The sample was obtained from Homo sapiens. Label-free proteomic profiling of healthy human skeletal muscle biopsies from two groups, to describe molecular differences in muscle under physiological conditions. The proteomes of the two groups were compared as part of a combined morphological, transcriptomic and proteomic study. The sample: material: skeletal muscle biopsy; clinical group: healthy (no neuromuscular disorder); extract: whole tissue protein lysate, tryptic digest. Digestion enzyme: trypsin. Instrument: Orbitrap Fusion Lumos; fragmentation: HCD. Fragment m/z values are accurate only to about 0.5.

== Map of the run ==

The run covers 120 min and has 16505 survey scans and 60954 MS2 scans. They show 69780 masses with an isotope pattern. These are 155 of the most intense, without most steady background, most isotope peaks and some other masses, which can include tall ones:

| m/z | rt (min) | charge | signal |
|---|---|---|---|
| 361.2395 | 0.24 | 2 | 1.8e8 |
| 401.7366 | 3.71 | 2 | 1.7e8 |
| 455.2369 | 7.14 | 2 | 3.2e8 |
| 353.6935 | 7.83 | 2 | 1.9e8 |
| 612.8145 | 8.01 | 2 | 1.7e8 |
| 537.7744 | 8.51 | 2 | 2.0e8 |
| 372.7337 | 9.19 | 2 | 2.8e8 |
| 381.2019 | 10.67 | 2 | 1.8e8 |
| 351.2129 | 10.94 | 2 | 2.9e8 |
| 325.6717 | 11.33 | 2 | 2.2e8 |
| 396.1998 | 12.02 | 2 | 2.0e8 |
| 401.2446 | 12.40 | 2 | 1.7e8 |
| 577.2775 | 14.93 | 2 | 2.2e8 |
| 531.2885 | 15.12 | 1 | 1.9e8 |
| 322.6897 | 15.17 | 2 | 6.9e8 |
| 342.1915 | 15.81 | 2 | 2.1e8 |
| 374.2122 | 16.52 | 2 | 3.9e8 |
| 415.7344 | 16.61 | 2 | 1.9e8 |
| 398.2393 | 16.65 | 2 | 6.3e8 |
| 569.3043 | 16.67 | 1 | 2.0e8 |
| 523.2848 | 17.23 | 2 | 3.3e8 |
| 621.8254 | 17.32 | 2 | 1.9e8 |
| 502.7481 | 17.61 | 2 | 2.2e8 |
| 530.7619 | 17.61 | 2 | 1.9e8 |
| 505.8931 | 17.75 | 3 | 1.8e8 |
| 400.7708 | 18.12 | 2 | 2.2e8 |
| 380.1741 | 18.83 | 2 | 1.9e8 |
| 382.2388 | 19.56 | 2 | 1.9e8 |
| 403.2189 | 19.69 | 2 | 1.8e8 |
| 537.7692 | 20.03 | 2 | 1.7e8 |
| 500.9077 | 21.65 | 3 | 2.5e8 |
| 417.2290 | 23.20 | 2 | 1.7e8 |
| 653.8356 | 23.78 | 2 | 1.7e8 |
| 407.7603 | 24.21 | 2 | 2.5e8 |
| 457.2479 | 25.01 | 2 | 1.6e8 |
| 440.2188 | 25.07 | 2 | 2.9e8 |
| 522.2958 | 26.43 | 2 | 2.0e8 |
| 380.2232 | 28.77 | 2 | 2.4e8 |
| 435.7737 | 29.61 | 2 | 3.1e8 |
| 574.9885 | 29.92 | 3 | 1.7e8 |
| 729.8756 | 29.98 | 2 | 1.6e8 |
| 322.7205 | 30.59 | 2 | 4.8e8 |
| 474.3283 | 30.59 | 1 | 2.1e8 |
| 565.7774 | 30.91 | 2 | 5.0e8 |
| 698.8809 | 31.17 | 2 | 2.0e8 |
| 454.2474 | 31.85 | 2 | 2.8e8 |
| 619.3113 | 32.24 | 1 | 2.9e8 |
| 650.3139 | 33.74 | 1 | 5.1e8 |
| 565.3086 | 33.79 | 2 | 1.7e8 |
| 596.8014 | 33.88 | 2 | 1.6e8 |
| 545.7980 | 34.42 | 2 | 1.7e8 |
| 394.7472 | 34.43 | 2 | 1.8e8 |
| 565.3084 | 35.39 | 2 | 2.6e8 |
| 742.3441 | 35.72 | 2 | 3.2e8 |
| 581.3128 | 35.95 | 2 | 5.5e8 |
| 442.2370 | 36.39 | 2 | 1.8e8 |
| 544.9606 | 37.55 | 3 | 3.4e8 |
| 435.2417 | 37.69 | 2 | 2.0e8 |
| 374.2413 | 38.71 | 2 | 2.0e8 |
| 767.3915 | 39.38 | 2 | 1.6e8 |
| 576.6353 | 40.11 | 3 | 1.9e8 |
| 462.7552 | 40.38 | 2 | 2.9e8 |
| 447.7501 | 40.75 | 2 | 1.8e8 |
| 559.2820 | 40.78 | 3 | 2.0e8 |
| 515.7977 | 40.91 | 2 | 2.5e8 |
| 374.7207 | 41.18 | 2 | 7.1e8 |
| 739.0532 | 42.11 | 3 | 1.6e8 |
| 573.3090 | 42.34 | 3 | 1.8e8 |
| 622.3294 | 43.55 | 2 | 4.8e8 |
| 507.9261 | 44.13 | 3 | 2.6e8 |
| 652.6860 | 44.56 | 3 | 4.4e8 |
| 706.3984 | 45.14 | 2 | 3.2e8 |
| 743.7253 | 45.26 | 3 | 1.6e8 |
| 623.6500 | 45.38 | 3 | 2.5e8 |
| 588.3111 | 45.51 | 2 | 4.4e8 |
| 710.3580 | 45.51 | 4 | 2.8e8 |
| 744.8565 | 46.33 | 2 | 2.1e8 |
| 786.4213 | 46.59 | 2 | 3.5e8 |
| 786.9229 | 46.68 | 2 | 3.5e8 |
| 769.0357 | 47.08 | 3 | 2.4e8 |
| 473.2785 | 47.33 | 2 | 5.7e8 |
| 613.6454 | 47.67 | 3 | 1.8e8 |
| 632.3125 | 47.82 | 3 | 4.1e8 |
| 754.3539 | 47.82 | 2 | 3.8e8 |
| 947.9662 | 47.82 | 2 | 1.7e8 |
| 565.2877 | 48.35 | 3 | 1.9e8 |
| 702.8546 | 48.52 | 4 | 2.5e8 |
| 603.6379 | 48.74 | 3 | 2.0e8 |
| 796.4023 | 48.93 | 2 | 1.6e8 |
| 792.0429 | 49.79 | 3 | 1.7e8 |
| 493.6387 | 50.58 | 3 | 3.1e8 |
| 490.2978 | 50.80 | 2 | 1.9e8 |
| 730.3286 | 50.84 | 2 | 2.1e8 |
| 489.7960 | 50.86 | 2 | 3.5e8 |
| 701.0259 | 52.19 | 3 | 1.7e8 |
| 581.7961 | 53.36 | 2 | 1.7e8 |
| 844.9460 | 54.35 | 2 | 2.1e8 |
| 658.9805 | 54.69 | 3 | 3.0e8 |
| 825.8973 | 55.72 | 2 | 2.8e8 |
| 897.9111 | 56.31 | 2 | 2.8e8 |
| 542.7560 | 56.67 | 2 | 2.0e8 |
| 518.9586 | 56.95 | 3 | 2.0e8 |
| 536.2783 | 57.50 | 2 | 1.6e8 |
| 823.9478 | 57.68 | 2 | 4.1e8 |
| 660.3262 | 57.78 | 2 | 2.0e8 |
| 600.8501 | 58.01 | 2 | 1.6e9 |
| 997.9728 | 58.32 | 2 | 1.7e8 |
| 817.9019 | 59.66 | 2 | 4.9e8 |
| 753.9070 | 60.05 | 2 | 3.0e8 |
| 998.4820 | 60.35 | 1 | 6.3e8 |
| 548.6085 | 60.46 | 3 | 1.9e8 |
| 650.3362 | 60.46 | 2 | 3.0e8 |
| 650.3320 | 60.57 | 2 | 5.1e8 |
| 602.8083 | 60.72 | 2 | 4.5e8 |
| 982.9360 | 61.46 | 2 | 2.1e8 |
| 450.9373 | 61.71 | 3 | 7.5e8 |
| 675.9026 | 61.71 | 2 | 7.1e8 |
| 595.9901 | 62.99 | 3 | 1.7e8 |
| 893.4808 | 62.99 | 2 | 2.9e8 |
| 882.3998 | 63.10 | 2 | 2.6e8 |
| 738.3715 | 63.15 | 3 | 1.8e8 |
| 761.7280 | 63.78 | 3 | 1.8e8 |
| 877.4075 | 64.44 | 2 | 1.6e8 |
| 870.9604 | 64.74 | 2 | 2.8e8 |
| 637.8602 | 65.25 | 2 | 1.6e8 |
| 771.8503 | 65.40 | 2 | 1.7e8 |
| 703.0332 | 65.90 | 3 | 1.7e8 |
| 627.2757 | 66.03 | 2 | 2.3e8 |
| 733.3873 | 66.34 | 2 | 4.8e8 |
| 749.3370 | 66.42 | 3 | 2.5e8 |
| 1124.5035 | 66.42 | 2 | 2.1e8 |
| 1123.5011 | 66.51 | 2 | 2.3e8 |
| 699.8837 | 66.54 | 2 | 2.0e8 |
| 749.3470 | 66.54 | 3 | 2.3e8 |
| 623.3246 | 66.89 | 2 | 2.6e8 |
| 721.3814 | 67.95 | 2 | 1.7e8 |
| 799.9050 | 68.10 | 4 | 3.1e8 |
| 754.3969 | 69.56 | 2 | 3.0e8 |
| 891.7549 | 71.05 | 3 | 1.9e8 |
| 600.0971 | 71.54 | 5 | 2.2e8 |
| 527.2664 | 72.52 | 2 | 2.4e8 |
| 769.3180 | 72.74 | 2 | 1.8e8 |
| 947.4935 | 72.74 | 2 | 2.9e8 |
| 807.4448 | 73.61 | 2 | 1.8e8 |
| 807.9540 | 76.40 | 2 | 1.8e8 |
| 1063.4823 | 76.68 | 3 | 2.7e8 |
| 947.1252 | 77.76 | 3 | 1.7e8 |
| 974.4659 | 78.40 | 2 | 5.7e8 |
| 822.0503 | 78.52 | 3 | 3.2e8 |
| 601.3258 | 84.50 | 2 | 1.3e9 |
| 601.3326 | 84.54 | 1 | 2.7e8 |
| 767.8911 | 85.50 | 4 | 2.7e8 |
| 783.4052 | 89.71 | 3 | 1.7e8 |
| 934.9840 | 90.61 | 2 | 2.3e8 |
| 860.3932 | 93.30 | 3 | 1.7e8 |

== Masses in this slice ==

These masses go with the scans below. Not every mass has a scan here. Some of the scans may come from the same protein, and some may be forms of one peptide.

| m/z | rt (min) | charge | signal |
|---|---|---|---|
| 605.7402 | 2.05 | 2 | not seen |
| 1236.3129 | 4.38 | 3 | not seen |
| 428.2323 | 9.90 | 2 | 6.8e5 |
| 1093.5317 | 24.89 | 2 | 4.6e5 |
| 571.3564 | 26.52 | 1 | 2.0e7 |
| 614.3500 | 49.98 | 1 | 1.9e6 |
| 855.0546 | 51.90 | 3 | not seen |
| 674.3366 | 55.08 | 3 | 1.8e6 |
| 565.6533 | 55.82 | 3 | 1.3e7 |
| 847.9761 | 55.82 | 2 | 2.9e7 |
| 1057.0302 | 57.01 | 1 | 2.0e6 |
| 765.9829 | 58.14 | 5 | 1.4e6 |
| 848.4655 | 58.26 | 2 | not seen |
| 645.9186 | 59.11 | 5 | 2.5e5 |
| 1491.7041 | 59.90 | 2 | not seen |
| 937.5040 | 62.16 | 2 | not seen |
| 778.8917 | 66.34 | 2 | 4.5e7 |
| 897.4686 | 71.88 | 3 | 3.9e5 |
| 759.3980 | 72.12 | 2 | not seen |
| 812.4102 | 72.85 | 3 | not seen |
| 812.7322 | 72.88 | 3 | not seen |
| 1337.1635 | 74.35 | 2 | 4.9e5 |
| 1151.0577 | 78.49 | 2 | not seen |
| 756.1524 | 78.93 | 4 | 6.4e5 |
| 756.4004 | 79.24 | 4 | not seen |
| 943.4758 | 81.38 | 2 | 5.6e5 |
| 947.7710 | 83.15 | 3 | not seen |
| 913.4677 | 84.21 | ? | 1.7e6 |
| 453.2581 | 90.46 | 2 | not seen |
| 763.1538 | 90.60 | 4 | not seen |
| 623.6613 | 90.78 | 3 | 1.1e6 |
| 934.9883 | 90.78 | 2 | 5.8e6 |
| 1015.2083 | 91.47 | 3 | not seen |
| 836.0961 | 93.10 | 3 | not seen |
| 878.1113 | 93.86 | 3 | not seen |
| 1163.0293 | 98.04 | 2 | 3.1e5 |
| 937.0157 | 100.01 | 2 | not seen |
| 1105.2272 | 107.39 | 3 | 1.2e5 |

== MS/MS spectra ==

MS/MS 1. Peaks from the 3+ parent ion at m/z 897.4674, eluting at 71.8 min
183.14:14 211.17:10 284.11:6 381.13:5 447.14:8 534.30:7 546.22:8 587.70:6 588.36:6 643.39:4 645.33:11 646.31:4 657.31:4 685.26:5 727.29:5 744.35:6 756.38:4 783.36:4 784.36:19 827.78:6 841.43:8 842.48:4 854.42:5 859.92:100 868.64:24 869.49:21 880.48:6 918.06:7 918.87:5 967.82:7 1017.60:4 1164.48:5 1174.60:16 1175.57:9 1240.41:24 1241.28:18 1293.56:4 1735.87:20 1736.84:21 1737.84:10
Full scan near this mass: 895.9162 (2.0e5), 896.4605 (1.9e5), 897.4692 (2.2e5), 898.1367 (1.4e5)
Candidates:
* LPPGEYVVVPSTFEPNKEGDFVLR at M+1	fairly high, 85%
Source protein: Calpain-1 catalytic subunit (CAPN1, P07384)
Fragment ions: 183.14 [a2] | 211.17 [b2] | 534.30 [y4] | 587.70 [y10(2+)] | 645.33 [y17(3+)] | 657.31 [b6] | 756.38 [b7] | 868.64 [y15(2+)] | 918.06 [y16(2+)] | 967.82 [y17(2+)] | 1174.60 [y10] | 1175.57 [y10 13C] | 1240.41 [y22(2+)] | 1735.87 [y15] | 1736.84 [y15 13C]

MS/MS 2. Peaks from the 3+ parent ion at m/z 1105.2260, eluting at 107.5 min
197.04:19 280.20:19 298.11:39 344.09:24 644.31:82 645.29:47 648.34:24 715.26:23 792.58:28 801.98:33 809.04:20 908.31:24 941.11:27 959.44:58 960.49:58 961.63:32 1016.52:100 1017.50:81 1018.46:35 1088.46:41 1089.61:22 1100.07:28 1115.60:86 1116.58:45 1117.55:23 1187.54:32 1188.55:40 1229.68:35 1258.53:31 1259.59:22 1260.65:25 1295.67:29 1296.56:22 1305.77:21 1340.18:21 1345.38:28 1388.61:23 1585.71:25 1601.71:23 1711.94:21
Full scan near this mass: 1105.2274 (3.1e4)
Candidates:
* EALDHMVEYVAQNTPVTWLVGPFAPGITEK at M+1	medium, 65%
* EALDHMVEYVAQ(deam)NTPVTWLVGPFAPGITEK	very low, 10%
* EALDHMVEYVAQN(deam)TPVTWLVGPFAPGITEK	very low, 5%
Source protein: Perilipin-3 (PLIN3, O60664)
Fragment ions for the first candidate: 644.31 [y6] | 715.26 [y7] | 792.58 [b14-18(2+)] | 908.31 [b8-17] | 941.11 [b17-18(2+)] | 959.44 [y9] | 1016.52 [y10] | 1017.50 [y10 13C] | 1088.46 [b9] | 1089.61 [b9 13C] | 1115.60 [y11] | 1116.58 [y11 13C] | 1187.54 [b10] | 1258.53 [b11] | 1259.59 [b11 13C] | 1601.71 [b14] | 1711.94 [y16]

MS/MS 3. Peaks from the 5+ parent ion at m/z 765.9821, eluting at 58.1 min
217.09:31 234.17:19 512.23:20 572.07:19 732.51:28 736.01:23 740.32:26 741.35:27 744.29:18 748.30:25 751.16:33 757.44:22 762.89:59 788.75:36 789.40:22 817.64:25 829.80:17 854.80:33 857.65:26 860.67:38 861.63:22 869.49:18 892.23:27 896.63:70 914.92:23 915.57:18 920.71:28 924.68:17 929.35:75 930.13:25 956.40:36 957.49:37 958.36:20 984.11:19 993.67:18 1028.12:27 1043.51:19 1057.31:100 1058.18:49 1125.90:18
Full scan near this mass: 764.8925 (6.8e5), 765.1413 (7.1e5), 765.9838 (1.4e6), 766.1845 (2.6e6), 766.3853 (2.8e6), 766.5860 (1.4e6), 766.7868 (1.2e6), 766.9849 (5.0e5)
Candidates:
* IMAEREDEELLRPVTTTQHLSEYKSELDFMSK	fairly high, 90%
Source protein: Titin (TTN, Q8WZ42)
Fragment ions: 217.09 [a2] | 234.17 [y2] | 512.23 [y4] | 732.51 [y12(2+)] | 740.32 [y6] | 751.16 [b19(3+)] | 788.75 [b20(3+) or y13(2+)] | 817.64 [b21(3+)] | 857.65 [y14(2+)] | 860.67 [b22(3+)] | 869.49 [y7] | 892.23 [b15(2+)] | 914.92 [b23(3+)] | 956.40 [y8] | 957.49 [b24(3+) or b8-17] | 984.11 [b17-18(2+)] | 1057.31 [b18(2+)] | 1125.90 [b19(2+)]

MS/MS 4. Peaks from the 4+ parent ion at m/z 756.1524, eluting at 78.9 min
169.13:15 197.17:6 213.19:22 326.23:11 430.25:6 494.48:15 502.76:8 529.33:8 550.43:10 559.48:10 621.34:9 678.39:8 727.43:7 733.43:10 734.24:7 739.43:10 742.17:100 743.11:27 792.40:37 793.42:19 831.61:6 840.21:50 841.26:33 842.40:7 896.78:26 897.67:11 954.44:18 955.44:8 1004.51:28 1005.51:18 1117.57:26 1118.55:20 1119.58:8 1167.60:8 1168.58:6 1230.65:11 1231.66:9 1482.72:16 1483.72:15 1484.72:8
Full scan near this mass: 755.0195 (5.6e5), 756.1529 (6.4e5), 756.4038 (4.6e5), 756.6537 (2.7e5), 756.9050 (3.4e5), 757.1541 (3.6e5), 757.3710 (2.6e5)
Candidates:
* HIADLAGNPDLILPVPAFNVINGGSHAGNK	fairly high, 90%
Source protein: Beta-enolase (ENO3, P13929)
Fragment ions: 502.76 [b10(2+)] | 550.43 [b5 or b11-18(2+)] | 559.48 [b11(2+)] | 621.34 [b6] | 678.39 [b7] | 727.43 [y8] | 742.17 [y15(2+)] | 792.40 [b8] | 793.42 [b8 13C] | 840.21 [y17(2+)] | 954.44 [y10] | 955.44 [y10 13C] | 1004.51 [b10] | 1005.51 [b10 13C] | 1117.57 [b11] | 1118.55 [b11 13C] | 1167.60 [y12] | 1168.58 [y12 13C] | 1230.65 [b12] | 1231.66 [b12 13C] | 1482.72 [y15] | 1483.72 [y15 13C]

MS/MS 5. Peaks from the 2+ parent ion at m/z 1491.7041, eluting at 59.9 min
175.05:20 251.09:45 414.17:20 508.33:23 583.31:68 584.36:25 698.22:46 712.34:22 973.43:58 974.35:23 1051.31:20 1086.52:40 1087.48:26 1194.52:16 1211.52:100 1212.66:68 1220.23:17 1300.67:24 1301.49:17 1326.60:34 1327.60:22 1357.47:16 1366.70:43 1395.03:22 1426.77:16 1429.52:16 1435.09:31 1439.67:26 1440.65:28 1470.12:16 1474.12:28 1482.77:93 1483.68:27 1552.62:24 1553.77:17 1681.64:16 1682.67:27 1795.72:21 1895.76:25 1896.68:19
Candidates:
* IHYTNTSGVLTLEILDC(cam)HTDDSGTYR at M+1	high, 98%
Source protein: Titin (TTN, Q8WZ42)
Fragment ions: 175.05 [y1] | 251.09 [b2] | 414.17 [b3] | 583.31 [y5] | 584.36 [y5 13C] | 698.22 [y6] | 712.34 [b6-18] | 973.43 [b9] | 974.35 [b9 13C] | 1051.31 [y9] | 1086.52 [b10] | 1087.48 [b10 13C] | 1194.52 [y10-17] | 1211.52 [y10] | 1212.66 [y10 13C] | 1300.67 [b12] | 1301.49 [b12 13C] | 1326.60 [y11] | 1327.60 [y11 13C] | 1429.52 [b13] | 1435.09 [y25(2+)] | 1439.67 [y12] | 1440.65 [y12 13C] | 1552.62 [y13] | 1553.77 [y13 13C] | 1681.64 [y14] | 1895.76 [y16] | 1896.68 [y16 13C]

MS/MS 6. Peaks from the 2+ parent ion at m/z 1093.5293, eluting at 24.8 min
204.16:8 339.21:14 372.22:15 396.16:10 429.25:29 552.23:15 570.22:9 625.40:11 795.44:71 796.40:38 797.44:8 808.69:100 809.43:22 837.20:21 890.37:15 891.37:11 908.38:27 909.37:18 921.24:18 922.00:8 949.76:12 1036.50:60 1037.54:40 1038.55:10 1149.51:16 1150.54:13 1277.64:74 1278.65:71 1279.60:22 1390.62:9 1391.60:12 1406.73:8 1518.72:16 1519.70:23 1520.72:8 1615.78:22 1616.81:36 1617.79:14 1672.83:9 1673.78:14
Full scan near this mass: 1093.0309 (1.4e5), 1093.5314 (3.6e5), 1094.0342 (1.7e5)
Candidates:
* EHDER(cit)IKQLQVELC(cam)EMK	very low, 20%
* EHDERIKQ(deam)LQVELC(cam)EMK	very low, 15%
* EHDERIKQLQ(deam)VELC(cam)EMK	very low, 10%
Positional isomers that this scan does not fully resolve.
Source protein: Golgin subfamily B member 1 (GOLGB1, Q14789), if the peptide is right
Fragment ions for the first candidate: 809.43 [y6] | 890.37 [y7-18] | 891.37 [y7-18 13C] | 908.38 [y7] | 1036.50 [y8] | 1149.51 [y9] | 1277.64 [y10] | 1518.72 [y12]

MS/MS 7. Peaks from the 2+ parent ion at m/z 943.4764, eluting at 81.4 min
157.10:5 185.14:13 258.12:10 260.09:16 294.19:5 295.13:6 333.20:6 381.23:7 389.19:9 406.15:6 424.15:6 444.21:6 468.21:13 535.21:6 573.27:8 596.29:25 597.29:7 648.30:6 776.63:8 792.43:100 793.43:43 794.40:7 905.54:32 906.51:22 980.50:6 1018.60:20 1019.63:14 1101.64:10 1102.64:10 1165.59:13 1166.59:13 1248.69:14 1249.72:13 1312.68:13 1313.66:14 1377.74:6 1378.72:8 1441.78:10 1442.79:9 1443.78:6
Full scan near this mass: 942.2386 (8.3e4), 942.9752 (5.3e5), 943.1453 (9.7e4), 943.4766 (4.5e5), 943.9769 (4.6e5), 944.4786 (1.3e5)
Candidates:
* LAMQEFM(ox)ILPVGASSFK at M+1	low, 55%
Source protein: Beta-enolase (ENO3, P13929), if the peptide is right
Fragment ions: 157.10 [a2] | 185.14 [b2] | 294.19 [y2] | 381.23 [y3] | 444.21 [b4] | 468.21 [y4] | 573.27 [b5] | 596.29 [y6] | 597.29 [y6 13C] | 776.63 [y14-18(2+)] | 792.43 [y8] | 793.43 [y8 13C] | 905.54 [y9] | 906.51 [y9 13C] | 980.50 [b8] | 1018.60 [y10] | 1019.63 [y10 13C] | 1165.59 [y11] | 1312.68 [y12] | 1441.78 [y13] | 1442.79 [y13 13C]

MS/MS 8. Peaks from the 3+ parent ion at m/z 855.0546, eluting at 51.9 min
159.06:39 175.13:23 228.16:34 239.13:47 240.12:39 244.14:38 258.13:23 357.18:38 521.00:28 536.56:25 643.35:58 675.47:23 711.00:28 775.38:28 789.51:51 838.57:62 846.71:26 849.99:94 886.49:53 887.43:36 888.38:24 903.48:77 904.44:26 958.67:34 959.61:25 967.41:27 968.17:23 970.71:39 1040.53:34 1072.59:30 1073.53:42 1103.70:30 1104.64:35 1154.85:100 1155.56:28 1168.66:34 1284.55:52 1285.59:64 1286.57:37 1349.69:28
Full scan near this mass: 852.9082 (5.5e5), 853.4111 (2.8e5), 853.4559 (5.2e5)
Candidates:
* LNEC(cam)LQEVYEPDWPGRDEAN(deam)K	very low, 35%
Source protein: Myc box-dependent-interacting protein 1 (BIN1, O00499), if the peptide is right
Fragment ions: 159.06 [imm. W] | 228.16 [b2] | 244.14 [y2-18] | 357.18 [b3] | 643.35 [y11(2+)] | 789.51 [y13(2+)] | 903.48 [y15(2+)] | 967.41 [y16(2+)] | 1073.53 [y9] | 1168.66 [y19(2+)] | 1285.59 [y11] | 1286.57 [y11 13C]

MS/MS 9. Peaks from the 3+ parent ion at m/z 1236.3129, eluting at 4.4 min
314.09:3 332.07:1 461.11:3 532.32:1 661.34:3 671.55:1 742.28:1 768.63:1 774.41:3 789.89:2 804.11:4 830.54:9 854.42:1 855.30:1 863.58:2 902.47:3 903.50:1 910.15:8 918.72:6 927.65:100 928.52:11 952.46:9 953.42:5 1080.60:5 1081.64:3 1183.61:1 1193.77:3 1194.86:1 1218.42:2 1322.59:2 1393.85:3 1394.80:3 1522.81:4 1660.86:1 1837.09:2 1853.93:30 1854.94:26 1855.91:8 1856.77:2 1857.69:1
Candidates: none found

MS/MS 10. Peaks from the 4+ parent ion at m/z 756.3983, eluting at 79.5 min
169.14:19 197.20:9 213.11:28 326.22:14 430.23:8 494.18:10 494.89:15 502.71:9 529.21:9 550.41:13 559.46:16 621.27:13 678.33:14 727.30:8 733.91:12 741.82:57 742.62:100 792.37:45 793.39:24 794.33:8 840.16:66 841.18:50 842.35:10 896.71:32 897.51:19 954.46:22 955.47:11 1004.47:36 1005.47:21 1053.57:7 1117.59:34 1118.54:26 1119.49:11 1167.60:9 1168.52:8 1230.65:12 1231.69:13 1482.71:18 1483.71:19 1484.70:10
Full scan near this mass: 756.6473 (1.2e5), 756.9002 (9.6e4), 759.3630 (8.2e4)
Candidates:
* HIADLAGNPDLILPVPAFN(deam)VINGGSHAGNK	low, 40%
* HIADLAGNPDLILPVPAFNVIN(deam)GGSHAGNK	very low, 20%
* HIADLAGNPDLILPVPAFNVINGGSHAGNK at M+1	very low, 10%
* HIADLAGN(deam)PDLILPVPAFNVINGGSHAGNK	very low, 5%
Source protein: Beta-enolase (ENO3, P13929), if the peptide is right
Fragment ions for the first candidate: 502.71 [b10(2+)] | 550.41 [b5 or b11-18(2+)] | 559.46 [b11(2+)] | 621.27 [b6] | 678.33 [b7] | 727.30 [y8] | 742.62 [y15(2+)] | 792.37 [b8] | 793.39 [b8 13C] | 840.16 [y17(2+)] | 896.71 [y18(2+)] | 954.46 [y10] | 955.47 [y10 13C] | 1004.47 [b10] | 1005.47 [b10 13C] | 1053.57 [y11] | 1117.59 [b11] | 1118.54 [b11 13C] | 1230.65 [b12] | 1483.71 [y15] | 1484.70 [y15 13C]

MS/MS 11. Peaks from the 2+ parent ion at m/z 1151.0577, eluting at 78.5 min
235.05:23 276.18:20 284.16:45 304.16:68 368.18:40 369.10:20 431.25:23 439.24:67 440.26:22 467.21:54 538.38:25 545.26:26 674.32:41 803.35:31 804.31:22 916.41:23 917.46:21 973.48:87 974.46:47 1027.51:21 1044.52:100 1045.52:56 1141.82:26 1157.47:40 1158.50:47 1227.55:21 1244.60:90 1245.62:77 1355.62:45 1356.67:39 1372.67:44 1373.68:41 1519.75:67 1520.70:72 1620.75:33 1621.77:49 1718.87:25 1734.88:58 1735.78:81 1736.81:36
Candidates:
* VGFYVN(deam)TFQSIAGLEENFHK	low, 45%
* VGFYVNTFQSIAGLEENFHK at M+1	very low, 25%
* VGFYVNTFQ(deam)SIAGLEENFHK	very low, 20%
Source protein: Myc box-dependent-interacting protein 1 (BIN1, O00499)
Fragment ions for the first candidate: 276.18 [a3] | 284.16 [y2] | 304.16 [b3] | 431.25 [y3] | 439.24 [a4] | 467.21 [b4] | 538.38 [a5] | 545.26 [y4] | 674.32 [y5] | 803.35 [y6] | 916.41 [y7] | 973.48 [y8] | 974.46 [y8 13C] | 1027.51 [y9-17] | 1044.52 [y9] | 1045.52 [y9 13C] | 1141.82 [p-18(2+)] | 1157.47 [y10] | 1227.55 [y11-17] | 1244.60 [y11] | 1245.62 [y11 13C] | 1372.67 [y12] | 1373.68 [y12 13C] | 1519.75 [y13] | 1520.70 [y13 13C] | 1620.75 [y14] | 1718.87 [y15-17] | 1735.78 [y15] | 1736.81 [y15 13C]

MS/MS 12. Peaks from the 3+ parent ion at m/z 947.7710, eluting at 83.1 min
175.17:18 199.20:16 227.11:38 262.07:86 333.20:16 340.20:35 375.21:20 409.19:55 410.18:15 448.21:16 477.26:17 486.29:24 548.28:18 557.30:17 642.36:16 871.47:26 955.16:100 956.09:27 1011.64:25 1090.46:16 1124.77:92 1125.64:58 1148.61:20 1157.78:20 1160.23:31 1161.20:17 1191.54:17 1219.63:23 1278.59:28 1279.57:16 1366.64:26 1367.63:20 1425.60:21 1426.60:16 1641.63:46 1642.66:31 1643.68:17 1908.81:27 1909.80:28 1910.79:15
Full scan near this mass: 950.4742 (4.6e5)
Candidates:
* FN(deam)FLAPELPAVSEFSTSETMGHSADR	very low, 20%
* FNFLAPELPAVSEFSTSETMGHSADR at M+1	very low, 10%
Source protein: Trifunctional enzyme subunit beta, mitochondrial (HADHB, P55084), if the peptide is right
Fragment ions for the first candidate: 175.17 [y1] | 262.07 [b4(2+)] | 448.21 [y4] | 548.28 [y15(3+)] | 642.36 [y6] | 955.16 [y18(2+)] | 1011.64 [y19(2+)] | 1090.46 [y10] | 1124.77 [y21(2+)] | 1160.23 [y22(2+)] | 1191.54 [y11] | 1278.59 [y12] | 1279.57 [y12 13C] | 1425.60 [y13] | 1426.60 [y13 13C] | 1641.63 [y15] | 1642.66 [y15 13C] | 1908.81 [y18] | 1909.80 [y18 13C]

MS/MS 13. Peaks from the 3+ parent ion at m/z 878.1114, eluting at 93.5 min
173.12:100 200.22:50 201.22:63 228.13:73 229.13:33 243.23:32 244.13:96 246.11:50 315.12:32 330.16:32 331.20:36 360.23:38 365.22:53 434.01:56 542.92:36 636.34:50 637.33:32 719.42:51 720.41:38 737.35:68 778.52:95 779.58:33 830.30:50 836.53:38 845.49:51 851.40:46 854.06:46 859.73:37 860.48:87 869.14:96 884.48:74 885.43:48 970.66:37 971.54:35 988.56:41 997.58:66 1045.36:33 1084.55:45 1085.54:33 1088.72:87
Candidates: none found

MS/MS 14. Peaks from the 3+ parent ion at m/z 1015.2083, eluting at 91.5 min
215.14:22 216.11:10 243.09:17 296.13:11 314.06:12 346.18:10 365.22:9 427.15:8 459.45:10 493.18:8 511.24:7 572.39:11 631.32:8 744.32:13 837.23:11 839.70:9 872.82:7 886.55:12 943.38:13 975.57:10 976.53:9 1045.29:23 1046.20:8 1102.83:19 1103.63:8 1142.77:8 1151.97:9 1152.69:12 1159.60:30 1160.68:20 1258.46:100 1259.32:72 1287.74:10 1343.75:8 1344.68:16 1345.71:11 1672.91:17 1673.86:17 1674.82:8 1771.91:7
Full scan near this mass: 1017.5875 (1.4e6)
Candidates: unknown

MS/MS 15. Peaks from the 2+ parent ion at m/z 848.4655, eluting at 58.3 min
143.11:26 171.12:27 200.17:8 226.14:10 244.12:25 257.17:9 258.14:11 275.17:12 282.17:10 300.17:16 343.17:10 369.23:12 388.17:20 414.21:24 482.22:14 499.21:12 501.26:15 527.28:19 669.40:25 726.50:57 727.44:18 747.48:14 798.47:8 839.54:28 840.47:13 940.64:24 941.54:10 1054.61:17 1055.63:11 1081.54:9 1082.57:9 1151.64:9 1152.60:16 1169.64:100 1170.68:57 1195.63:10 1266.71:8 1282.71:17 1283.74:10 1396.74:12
Candidates:
* AVENIN(deam)NTLGPALLQK	low, 60%
* AVENINN(deam)TLGPALLQK	low, 40%
Positional isomers that this scan does not fully resolve.
Source protein: Beta-enolase (ENO3, P13929)
Fragment ions for the first candidate: 143.11 [a2] | 171.12 [b2] | 257.17 [y2-18] | 258.14 [y2-17] | 275.17 [y2] | 282.17 [b3-18] | 300.17 [b3] | 388.17 [y3] | 414.21 [b4] | 499.21 [a5] | 501.26 [y4] | 527.28 [b5] | 669.40 [y6] | 726.50 [y7] | 727.44 [y7 13C] | 839.54 [y8] | 840.47 [y8 13C] | 940.64 [y9] | 941.54 [y9 13C] | 1054.61 [y10] | 1055.63 [y10 13C] | 1151.64 [y11-18] | 1152.60 [y11-17] | 1169.64 [y11] | 1170.68 [y11 13C] | 1195.63 [b12] | 1282.71 [y12] | 1283.74 [y12 13C] | 1396.74 [y13]

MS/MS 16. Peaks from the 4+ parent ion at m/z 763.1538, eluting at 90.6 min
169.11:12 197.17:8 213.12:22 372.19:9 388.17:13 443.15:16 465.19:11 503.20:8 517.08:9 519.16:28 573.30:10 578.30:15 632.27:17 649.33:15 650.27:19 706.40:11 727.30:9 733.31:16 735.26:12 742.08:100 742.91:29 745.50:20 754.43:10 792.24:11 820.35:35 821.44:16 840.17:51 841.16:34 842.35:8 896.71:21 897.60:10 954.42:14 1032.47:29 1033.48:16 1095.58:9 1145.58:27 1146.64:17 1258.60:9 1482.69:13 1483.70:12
Candidates:
* (fo)-HIADLAGNPDLILPVPAFNVINGGSHAGNK	very low, 30%
Source protein: Beta-enolase (ENO3, P13929), if the peptide is right
Fragment ions: 372.19 [y4-17] | 465.19 [b4] | 573.30 [b11(2+)] | 578.30 [b5] | 649.33 [b6] | 706.40 [b7] | 727.30 [y8] | 733.31 [y15-17(2+) or y15-18(2+)] | 742.08 [y15(2+)] | 820.35 [b8] | 821.44 [b8 13C] | 840.17 [y17(2+)] | 896.71 [y18(2+)] | 954.42 [y10] | 1032.47 [b10] | 1033.48 [b10 13C] | 1145.58 [b11] | 1146.64 [b11 13C] | 1258.60 [b12] | 1482.69 [y15] | 1483.70 [y15 13C]

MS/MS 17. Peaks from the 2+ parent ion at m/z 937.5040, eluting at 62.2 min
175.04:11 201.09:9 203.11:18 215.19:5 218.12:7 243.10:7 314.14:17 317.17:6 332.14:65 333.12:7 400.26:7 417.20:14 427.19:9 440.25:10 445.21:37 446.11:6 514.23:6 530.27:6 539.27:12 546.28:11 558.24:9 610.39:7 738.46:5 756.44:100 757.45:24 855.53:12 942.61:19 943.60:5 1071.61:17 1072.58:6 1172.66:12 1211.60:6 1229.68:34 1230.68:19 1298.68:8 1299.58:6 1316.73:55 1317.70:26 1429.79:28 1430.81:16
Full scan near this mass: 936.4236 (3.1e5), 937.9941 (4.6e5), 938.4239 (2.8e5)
Candidates:
* MAEILSGTESVPLTQVAK	high, 99%
Source protein: Titin (TTN, Q8WZ42)
Fragment ions: 175.04 [a2] | 201.09 [y2-17] | 203.11 [b2] | 218.12 [y2] | 314.14 [b3-18] | 317.17 [y3] | 332.14 [b3] | 417.20 [a4] | 427.19 [b4-18] | 445.21 [b4 or y4] | 530.27 [a5] | 546.28 [y5] | 558.24 [b5] | 738.46 [y7-18] | 756.44 [y7] | 757.45 [y7 13C] | 855.53 [y8] | 942.61 [y9] | 943.60 [y9 13C] | 1071.61 [y10] | 1072.58 [y10 13C] | 1172.66 [y11] | 1211.60 [y12-18] | 1229.68 [y12] | 1230.68 [y12 13C] | 1298.68 [y13-18] | 1316.73 [y13] | 1317.70 [y13 13C] | 1429.79 [y14] | 1430.81 [y14 13C]

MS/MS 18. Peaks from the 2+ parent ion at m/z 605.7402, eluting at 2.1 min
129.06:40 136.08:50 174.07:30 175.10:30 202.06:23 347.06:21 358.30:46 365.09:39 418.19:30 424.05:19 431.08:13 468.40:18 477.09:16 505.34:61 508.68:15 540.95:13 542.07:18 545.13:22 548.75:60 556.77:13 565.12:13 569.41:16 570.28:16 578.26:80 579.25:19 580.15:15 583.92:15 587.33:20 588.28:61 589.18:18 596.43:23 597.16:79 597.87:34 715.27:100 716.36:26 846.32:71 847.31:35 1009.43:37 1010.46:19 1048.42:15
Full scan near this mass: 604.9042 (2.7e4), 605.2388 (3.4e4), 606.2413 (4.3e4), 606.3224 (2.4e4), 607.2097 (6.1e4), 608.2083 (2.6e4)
Candidates:
* NSYMHC(cam)NER	high, 99%
Source protein: Nebulin-related-anchoring protein (NRAP, Q86VF7)
Fragment ions: 136.08 [imm. Y] | 174.07 [a2] | 175.10 [y1] | 202.06 [b2] | 347.06 [b3-18] | 358.30 [y5(2+)] | 365.09 [b3] | 418.19 [y3] | 505.34 [y7(2+)] | 548.75 [y8(2+)] | 578.26 [y4] | 579.25 [y4 13C] | 597.16 [p-18(2+)] | 715.27 [y5] | 716.36 [y5 13C] | 846.32 [y6] | 847.31 [y6 13C] | 1009.43 [y7] | 1010.46 [y7 13C]

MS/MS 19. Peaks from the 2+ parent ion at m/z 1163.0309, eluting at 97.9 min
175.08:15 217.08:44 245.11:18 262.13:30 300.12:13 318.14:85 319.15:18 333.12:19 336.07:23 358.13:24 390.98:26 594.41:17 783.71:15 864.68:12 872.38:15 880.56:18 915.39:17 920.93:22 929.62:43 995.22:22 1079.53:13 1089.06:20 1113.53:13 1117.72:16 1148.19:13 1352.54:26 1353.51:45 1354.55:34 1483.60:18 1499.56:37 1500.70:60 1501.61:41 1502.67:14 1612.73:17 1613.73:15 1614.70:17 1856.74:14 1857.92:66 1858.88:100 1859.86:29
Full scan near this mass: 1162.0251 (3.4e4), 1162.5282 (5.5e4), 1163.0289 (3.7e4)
Candidates:
* FSTMPFLFCNINNVCNFASR	high, 99%
Source protein: Collagen alpha-1(IV) chain (COL4A1, P02462)
Fragment ions: 175.08 [y1] | 217.08 [b2-18] | 245.11 [y2-17] | 262.13 [y2] | 318.14 [b3-18] | 333.12 [y3] | 336.07 [b3] | 594.41 [y5] | 872.38 [y15-18(2+)] | 920.93 [y16-18(2+)] | 929.62 [y16(2+)] | 1354.55 [y12] | 1483.60 [y13-18] | 1501.61 [y13] | 1502.67 [y13 13C] | 1614.70 [y14] | 1858.88 [y16] | 1859.86 [y16 13C]

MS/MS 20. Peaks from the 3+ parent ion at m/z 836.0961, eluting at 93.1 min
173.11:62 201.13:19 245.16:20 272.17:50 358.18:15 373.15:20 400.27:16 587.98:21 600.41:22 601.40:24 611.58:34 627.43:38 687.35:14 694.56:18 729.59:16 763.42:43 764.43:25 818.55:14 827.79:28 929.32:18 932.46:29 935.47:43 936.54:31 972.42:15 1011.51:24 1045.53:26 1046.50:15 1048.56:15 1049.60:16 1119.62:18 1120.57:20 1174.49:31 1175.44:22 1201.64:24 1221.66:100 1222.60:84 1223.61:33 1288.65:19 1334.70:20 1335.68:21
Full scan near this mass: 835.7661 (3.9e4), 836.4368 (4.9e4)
Candidates:
* SLGDISDEELLLPIDDYLAMKR	low, 60%
Source protein: Titin (TTN, Q8WZ42), if the peptide is right
Fragment ions: 173.11 [a2] | 201.13 [b2] | 373.15 [b4] | 600.41 [y5-18] | 611.58 [y10(2+)] | 763.42 [y6-18] | 764.43 [y6-18 13C] | 1011.51 [y8] | 1221.66 [y10] | 1222.60 [y10 13C] | 1334.70 [y11] | 1335.68 [y11 13C]

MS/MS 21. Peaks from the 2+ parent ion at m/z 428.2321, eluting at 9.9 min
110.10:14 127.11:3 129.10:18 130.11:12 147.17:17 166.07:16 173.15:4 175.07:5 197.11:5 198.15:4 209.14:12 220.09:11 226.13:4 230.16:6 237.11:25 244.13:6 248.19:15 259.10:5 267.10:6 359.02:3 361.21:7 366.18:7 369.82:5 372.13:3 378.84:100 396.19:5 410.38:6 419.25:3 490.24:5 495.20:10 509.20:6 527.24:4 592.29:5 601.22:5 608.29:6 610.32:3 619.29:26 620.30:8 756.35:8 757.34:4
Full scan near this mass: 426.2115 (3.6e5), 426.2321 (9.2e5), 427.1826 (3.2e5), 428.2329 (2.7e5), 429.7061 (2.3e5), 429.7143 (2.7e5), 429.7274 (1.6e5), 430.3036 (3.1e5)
Candidates:
* VHEEITK	high, 99%
Source protein: Titin (TTN, Q8WZ42) (or a close relative)
Fragment ions: 110.10 [imm. H] | 129.10 [y1-18] | 147.17 [y1] | 209.14 [a2] | 220.09 [b2-17] | 230.16 [y2-18] | 237.11 [b2] | 248.19 [y2] | 361.21 [y3] | 366.18 [b3] | 378.84 [y6(2+)] | 419.25 [p-18(2+)] | 490.24 [y4] | 495.20 [b4] | 601.22 [y5-18] | 608.29 [b5] | 619.29 [y5] | 620.30 [y5 13C] | 756.35 [y6] | 757.34 [y6 13C]

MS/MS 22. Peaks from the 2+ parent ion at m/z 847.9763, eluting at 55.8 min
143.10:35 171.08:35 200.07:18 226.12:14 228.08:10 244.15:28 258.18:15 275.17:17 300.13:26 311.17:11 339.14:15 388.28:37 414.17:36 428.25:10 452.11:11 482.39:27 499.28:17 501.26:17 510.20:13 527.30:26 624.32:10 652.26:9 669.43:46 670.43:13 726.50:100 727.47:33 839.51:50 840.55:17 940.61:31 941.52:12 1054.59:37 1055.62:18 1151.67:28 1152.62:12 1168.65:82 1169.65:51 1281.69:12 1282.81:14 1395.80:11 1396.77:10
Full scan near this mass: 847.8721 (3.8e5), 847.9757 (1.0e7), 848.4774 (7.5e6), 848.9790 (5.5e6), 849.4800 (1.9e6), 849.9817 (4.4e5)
Candidates:
* AVENINNTLGPALLQK	high, 99%
Source protein: Beta-enolase (ENO3, P13929)
Fragment ions: 143.10 [a2] | 171.08 [b2] | 258.18 [y2-17] | 275.17 [y2] | 300.13 [b3] | 388.28 [y3] | 414.17 [b4] | 499.28 [a5] | 501.26 [y4] | 510.20 [b5-17] | 527.30 [b5] | 624.32 [b6-17] | 669.43 [y6] | 670.43 [y6 13C] | 726.50 [y7] | 727.47 [y7 13C] | 839.51 [y8] | 840.55 [y8 13C] | 940.61 [y9] | 941.52 [y9 13C] | 1054.59 [y10] | 1055.62 [y10 13C] | 1151.67 [y11-17] | 1152.62 [y11-17 13C] | 1168.65 [y11] | 1169.65 [y11 13C] | 1281.69 [y12] | 1395.80 [y13] | 1396.77 [y13 13C]

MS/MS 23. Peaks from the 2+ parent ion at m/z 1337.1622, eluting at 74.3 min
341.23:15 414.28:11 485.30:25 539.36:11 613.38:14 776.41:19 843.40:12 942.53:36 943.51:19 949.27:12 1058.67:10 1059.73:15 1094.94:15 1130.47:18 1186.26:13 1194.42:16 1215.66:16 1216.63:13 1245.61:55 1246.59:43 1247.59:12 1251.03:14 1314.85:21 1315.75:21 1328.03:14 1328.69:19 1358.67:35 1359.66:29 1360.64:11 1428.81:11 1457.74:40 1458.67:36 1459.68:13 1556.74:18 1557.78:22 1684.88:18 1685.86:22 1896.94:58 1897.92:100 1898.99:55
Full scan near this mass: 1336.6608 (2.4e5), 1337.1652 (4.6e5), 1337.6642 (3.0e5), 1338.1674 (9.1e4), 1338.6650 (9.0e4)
Candidates: not identified

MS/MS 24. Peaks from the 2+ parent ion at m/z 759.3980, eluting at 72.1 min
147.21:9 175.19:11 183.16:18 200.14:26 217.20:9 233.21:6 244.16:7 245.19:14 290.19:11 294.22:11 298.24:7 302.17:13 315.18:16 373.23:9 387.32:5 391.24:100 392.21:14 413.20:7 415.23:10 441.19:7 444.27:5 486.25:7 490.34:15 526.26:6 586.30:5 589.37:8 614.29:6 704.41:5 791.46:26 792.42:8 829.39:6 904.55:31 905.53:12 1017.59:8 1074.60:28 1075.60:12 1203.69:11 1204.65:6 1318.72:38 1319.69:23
Candidates:
* AQDEGLLSDVVPFK	high, 99%
Source protein: Trifunctional enzyme subunit beta, mitochondrial (HADHB, P55084)
Fragment ions: 147.21 [y1] | 183.16 [b2-17] | 200.14 [b2] | 294.22 [y2] | 298.24 [b3-17] | 315.18 [b3] | 373.23 [y3-18] | 387.32 [y7-18(2+)] | 391.24 [y3] | 392.21 [y3 13C] | 444.27 [b4] | 490.34 [y4] | 586.30 [a6] | 589.37 [y5] | 614.29 [b6] | 704.41 [y6] | 791.46 [y7] | 792.42 [y7 13C] | 904.55 [y8] | 905.53 [y8 13C] | 1017.59 [y9] | 1074.60 [y10] | 1075.60 [y10 13C] | 1203.69 [y11] | 1204.65 [y11 13C] | 1318.72 [y12] | 1319.69 [y12 13C]

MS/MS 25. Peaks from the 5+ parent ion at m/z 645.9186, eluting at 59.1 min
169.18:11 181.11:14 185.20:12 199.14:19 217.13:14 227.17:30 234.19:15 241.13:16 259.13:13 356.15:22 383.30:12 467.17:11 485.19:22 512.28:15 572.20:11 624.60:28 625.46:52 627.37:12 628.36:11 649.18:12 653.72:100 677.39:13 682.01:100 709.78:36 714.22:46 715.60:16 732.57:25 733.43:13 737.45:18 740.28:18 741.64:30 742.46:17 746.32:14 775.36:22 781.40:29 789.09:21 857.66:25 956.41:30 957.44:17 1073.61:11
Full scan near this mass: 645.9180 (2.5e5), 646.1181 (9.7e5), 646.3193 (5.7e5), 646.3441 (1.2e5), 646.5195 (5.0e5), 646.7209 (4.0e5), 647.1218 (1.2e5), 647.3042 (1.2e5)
Against scan 3, this peptide measures about 600.32 Da lighter. The peaks in common include that scan's y2, y4, y6, y8, y12(2+) and y14(2+).
Candidates:
* EDEELLRPVTTTQHLSEYKSELDFMSK	high, 99%
Source protein: Titin (TTN, Q8WZ42)
Fragment ions: 217.13 [a2 or y2-17] | 227.17 [b2-18] | 234.19 [y2] | 356.15 [b3-18] | 485.19 [b4-18] | 512.28 [y4] | 572.20 [y14(3+)] | 624.60 [y10(2+)] | 627.37 [y5] | 682.01 [y17(3+)] | 732.57 [y12(2+)] | 740.28 [y6] | 781.40 [y20(3+)] | 789.09 [y13(2+)] | 857.66 [y14(2+)] | 956.41 [y8] | 957.44 [y8 13C]

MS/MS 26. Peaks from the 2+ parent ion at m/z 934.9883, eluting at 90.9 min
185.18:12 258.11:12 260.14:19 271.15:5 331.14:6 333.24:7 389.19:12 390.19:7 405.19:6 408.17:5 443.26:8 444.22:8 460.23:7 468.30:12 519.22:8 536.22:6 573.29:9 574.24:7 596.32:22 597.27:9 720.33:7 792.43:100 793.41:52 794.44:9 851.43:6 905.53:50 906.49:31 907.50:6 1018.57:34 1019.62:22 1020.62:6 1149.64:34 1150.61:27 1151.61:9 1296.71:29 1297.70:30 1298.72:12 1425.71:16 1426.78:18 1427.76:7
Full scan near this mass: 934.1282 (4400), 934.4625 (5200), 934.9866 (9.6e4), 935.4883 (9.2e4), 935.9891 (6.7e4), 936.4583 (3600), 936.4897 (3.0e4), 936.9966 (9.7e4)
Candidates:
* LAMQEFMILPVGASSFK	high, 99%
Source protein: Beta-enolase (ENO3, P13929)
Fragment ions: 185.18 [b2] | 468.30 [y4] | 573.29 [b5] | 596.32 [y6] | 597.27 [y6 13C] | 720.33 [b6] | 792.43 [y8] | 793.41 [y8 13C] | 851.43 [b7] | 905.53 [y9] | 906.49 [y9 13C] | 1018.57 [y10] | 1019.62 [y10 13C] | 1149.64 [y11] | 1150.61 [y11 13C] | 1296.71 [y12] | 1425.71 [y13]

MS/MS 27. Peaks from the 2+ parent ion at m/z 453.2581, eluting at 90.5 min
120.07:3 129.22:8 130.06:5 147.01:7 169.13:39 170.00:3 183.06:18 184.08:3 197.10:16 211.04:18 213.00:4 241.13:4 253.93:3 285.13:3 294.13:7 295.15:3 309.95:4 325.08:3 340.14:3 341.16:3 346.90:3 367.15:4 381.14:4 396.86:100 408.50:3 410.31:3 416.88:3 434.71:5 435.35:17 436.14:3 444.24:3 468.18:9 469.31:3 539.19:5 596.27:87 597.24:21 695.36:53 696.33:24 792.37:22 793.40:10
Relative to scan 26, the neutral mass is about 963.46 Da lighter. Shared peaks include that scan's y4, y6 and y8.
Candidates:
* LPVGASSFK	high, 99%
Source protein: Beta-enolase (ENO3, P13929)
Fragment ions: 120.07 [imm. F] | 147.01 [y1] | 183.06 [a2] | 211.04 [b2] | 294.13 [y2] | 367.15 [b4] | 381.14 [y3] | 396.86 [y8(2+)] | 444.24 [p-18(2+)] | 468.18 [y4] | 469.31 [y4 13C] | 539.19 [y5] | 596.27 [y6] | 597.24 [y6 13C] | 695.36 [y7] | 696.33 [y7 13C] | 792.37 [y8] | 793.40 [y8 13C]

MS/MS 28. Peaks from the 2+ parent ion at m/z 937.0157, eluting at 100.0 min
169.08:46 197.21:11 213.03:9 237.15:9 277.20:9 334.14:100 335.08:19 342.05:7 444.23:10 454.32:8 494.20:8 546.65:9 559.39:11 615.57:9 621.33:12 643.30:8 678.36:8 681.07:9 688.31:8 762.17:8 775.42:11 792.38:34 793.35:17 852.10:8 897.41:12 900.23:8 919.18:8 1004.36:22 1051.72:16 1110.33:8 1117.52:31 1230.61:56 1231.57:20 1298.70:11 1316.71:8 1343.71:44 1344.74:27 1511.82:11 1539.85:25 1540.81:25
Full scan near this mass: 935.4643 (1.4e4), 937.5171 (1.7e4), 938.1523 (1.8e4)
Relative to scan 4, this peptide measures about 1148.56 Da lighter. The peaks in common include that scan's b6, b7, b8, b10, b11, b11(2+) and b12. Moved by the same mass: that scan's y15 to 334.14 (y3 here).
Candidates:
* HIADLAGNPDLILPVPAF	high, 99%
Source protein: Beta-enolase (ENO3, P13929)
Fragment ions: 237.15 [y2] | 334.14 [y3] | 559.39 [b11(2+)] | 621.33 [b6] | 643.30 [y6] | 678.36 [b7] | 775.42 [b8-17] | 792.38 [b8] | 793.35 [b8 13C] | 1004.36 [b10] | 1117.52 [b11] | 1230.61 [b12] | 1231.57 [b12 13C] | 1343.71 [b13] | 1344.74 [b13 13C] | 1511.82 [a15] | 1539.85 [b15] | 1540.81 [b15 13C]

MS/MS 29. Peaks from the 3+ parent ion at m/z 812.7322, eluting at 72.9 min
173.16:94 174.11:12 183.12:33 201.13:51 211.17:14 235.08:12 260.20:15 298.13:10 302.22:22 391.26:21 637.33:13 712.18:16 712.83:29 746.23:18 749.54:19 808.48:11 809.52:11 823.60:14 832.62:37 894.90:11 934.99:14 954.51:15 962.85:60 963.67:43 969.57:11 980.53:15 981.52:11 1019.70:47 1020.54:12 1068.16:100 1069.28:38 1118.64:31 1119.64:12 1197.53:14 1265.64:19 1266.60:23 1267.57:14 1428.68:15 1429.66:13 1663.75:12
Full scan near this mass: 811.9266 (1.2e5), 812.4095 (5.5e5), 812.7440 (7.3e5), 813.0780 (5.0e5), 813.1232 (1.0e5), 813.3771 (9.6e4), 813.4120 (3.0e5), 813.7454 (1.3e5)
Candidates:
* SITPLGGFPHYGEVN(deam)NDFVMLK	low, 40%
* SITPLGGFPHYGEVNN(deam)DFVMLK	very low, 35%
Positional isomers that this scan does not fully resolve.
Source protein: Ribosomal protein uL3-like (RPL3L, Q92901), if the peptide is right
Fragment ions for the first candidate: 173.16 [a2] | 183.12 [b2-18] | 201.13 [b2] | 260.20 [y2] | 302.22 [b3] | 391.26 [y3] | 637.33 [y5] | 746.23 [y20(3+)] | 823.60 [y14-18(2+)] | 832.62 [y14(2+)] | 962.85 [y17(2+)] | 981.52 [y8] | 1019.70 [y18(2+)] | 1068.16 [y19(2+)] | 1118.64 [y20(2+)] | 1266.60 [y11] | 1267.57 [y11 13C] | 1663.75 [y14]

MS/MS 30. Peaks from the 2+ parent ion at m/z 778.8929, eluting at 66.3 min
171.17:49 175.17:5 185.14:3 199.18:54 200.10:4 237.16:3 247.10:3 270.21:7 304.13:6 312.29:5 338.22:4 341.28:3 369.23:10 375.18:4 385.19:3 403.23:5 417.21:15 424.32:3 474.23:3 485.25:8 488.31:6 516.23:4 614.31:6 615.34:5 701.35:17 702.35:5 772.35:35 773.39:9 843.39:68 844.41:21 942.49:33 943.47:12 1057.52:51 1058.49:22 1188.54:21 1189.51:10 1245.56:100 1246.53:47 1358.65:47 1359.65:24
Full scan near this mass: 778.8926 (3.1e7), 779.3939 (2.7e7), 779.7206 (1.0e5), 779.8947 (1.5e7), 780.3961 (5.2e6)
Candidates:
* VVIGMDVAASEFYR	high, 99%
Source protein: Beta-enolase (ENO3, P13929)
Fragment ions: 171.17 [a2] | 175.17 [y1] | 199.18 [b2] | 312.29 [b3] | 338.22 [y2] | 341.28 [a4] | 369.23 [b4] | 485.25 [y3] | 614.31 [y4] | 615.34 [b6] | 701.35 [y5] | 702.35 [y5 13C] | 772.35 [y6] | 773.39 [y6 13C] | 843.39 [y7] | 844.41 [y7 13C] | 942.49 [y8] | 1057.52 [y9] | 1058.49 [y9 13C] | 1188.54 [y10] | 1189.51 [y10 13C] | 1245.56 [y11] | 1246.53 [y11 13C] | 1358.65 [y12] | 1359.65 [y12 13C]

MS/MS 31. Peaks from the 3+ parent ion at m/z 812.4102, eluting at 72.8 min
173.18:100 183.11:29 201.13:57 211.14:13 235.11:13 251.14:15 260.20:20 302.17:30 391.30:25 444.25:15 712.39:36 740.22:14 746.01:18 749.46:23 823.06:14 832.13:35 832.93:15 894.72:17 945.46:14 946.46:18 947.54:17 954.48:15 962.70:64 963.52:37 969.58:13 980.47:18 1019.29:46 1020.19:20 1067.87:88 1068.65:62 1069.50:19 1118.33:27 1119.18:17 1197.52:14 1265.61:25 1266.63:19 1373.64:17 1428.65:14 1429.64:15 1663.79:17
Candidates:
* SITPLGGFPHYGEVNNDFVMLK	fairly high, 90%
Source protein: Ribosomal protein uL3-like (RPL3L, Q92901)
Fragment ions: 173.18 [a2] | 183.11 [b2-18] | 201.13 [b2] | 260.20 [y2] | 302.17 [b3] | 391.30 [y3] | 712.39 [y19(3+)] | 746.01 [y20(3+)] | 823.06 [y14-18(2+)] | 832.13 [y14(2+)] | 962.70 [y17(2+)] | 980.47 [y8] | 1019.29 [y18(2+)] | 1067.87 [y19(2+)] | 1118.33 [y20(2+)] | 1265.61 [y11] | 1266.63 [y11 13C] | 1428.65 [y12] | 1429.64 [y12 13C]

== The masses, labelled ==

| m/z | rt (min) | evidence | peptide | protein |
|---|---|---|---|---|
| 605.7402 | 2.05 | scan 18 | NSYMHC(cam)NER | NRAP |
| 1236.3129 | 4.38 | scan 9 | not assigned | - |
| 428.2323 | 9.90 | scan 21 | VHEEITK | TTN (or a close relative) |
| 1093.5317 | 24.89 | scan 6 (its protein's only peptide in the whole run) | EHDER(cit)IKQLQVELC(cam)EMK (only a guess) | GOLGB1, if the peptide is right (rests on one peptide) |
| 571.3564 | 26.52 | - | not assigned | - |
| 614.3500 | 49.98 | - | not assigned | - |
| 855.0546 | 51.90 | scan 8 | LNEC(cam)LQEVYEPDWPGRDEAN(deam)K (only a guess) | BIN1, if the peptide is right |
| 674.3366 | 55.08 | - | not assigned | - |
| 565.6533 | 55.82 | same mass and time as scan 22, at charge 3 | AVENINNTLGPALLQK | ENO3 |
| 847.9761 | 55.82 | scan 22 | AVENINNTLGPALLQK | ENO3 |
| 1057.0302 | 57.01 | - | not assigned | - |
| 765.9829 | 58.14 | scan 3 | IMAEREDEELLRPVTTTQHLSEYKSELDFMSK | TTN |
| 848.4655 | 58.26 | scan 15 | AVENIN(deam)NTLGPALLQK (site uncertain) | ENO3 |
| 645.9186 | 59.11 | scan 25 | EDEELLRPVTTTQHLSEYKSELDFMSK | TTN |
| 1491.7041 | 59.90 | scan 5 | IHYTNTSGVLTLEILDC(cam)HTDDSGTYR at M+1 | TTN |
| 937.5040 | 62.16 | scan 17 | MAEILSGTESVPLTQVAK | TTN |
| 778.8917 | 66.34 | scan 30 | VVIGMDVAASEFYR | ENO3 |
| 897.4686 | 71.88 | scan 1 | LPPGEYVVVPSTFEPNKEGDFVLR at M+1 | CAPN1 |
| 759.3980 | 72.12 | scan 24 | AQDEGLLSDVVPFK | HADHB |
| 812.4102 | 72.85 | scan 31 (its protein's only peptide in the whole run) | SITPLGGFPHYGEVNNDFVMLK | RPL3L (rests on one peptide) |
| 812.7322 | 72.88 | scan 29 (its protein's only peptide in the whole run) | SITPLGGFPHYGEVN(deam)NDFVMLK (only a guess) | RPL3L, if the peptide is right (rests on one peptide) |
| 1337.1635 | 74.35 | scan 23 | not assigned | - |
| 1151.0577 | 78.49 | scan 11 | VGFYVN(deam)TFQSIAGLEENFHK (modification uncertain) | BIN1 |
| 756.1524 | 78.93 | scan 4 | HIADLAGNPDLILPVPAFNVINGGSHAGNK | ENO3 |
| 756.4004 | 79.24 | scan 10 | HIADLAGNPDLILPVPAFN(deam)VINGGSHAGNK (only a guess) | ENO3, if the peptide is right |
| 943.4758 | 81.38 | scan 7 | LAMQEFM(ox)ILPVGASSFK at M+1 (uncertain) | ENO3, if the peptide is right |
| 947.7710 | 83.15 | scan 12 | FN(deam)FLAPELPAVSEFSTSETMGHSADR (only a guess) | HADHB, if the peptide is right |
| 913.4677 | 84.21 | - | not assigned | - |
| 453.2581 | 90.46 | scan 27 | LPVGASSFK | ENO3 |
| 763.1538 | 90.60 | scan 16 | (fo)-HIADLAGNPDLILPVPAFNVINGGSHAGNK (only a guess) | ENO3, if the peptide is right |
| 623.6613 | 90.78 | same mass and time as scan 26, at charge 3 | LAMQEFMILPVGASSFK | ENO3 |
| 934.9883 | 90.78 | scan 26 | LAMQEFMILPVGASSFK | ENO3 |
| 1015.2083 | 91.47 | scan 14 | not assigned | - |
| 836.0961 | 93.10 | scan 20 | SLGDISDEELLLPIDDYLAMKR (uncertain) | TTN, if the peptide is right |
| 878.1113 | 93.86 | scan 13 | not assigned | - |
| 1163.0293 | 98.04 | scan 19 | FSTMPFLFCNINNVCNFASR | COL4A1 |
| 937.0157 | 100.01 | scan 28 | HIADLAGNPDLILPVPAF | ENO3 |
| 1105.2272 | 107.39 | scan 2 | EALDHMVEYVAQNTPVTWLVGPFAPGITEK at M+1 (modification uncertain) | PLIN3 |

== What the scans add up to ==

- Scans 3, 5, 17, 21 and 25: 5 peptides of Titin (TTN, Q8WZ42). These scans cover residues 32842-32859, 33123-33154, 33347-33372 and 33948-33954 of its 34350 residues. 1 of the peptides could also come from a close relative. Scan 20 may belong here too.
- Scans 4, 15, 22, 26, 27, 28 and 30: 6 peptides of Beta-enolase (ENO3, P13929). These scans cover residues 65-80, 133-179 and 240-253 of its 434 residues. Scans 7, 10 and 16 may belong here too.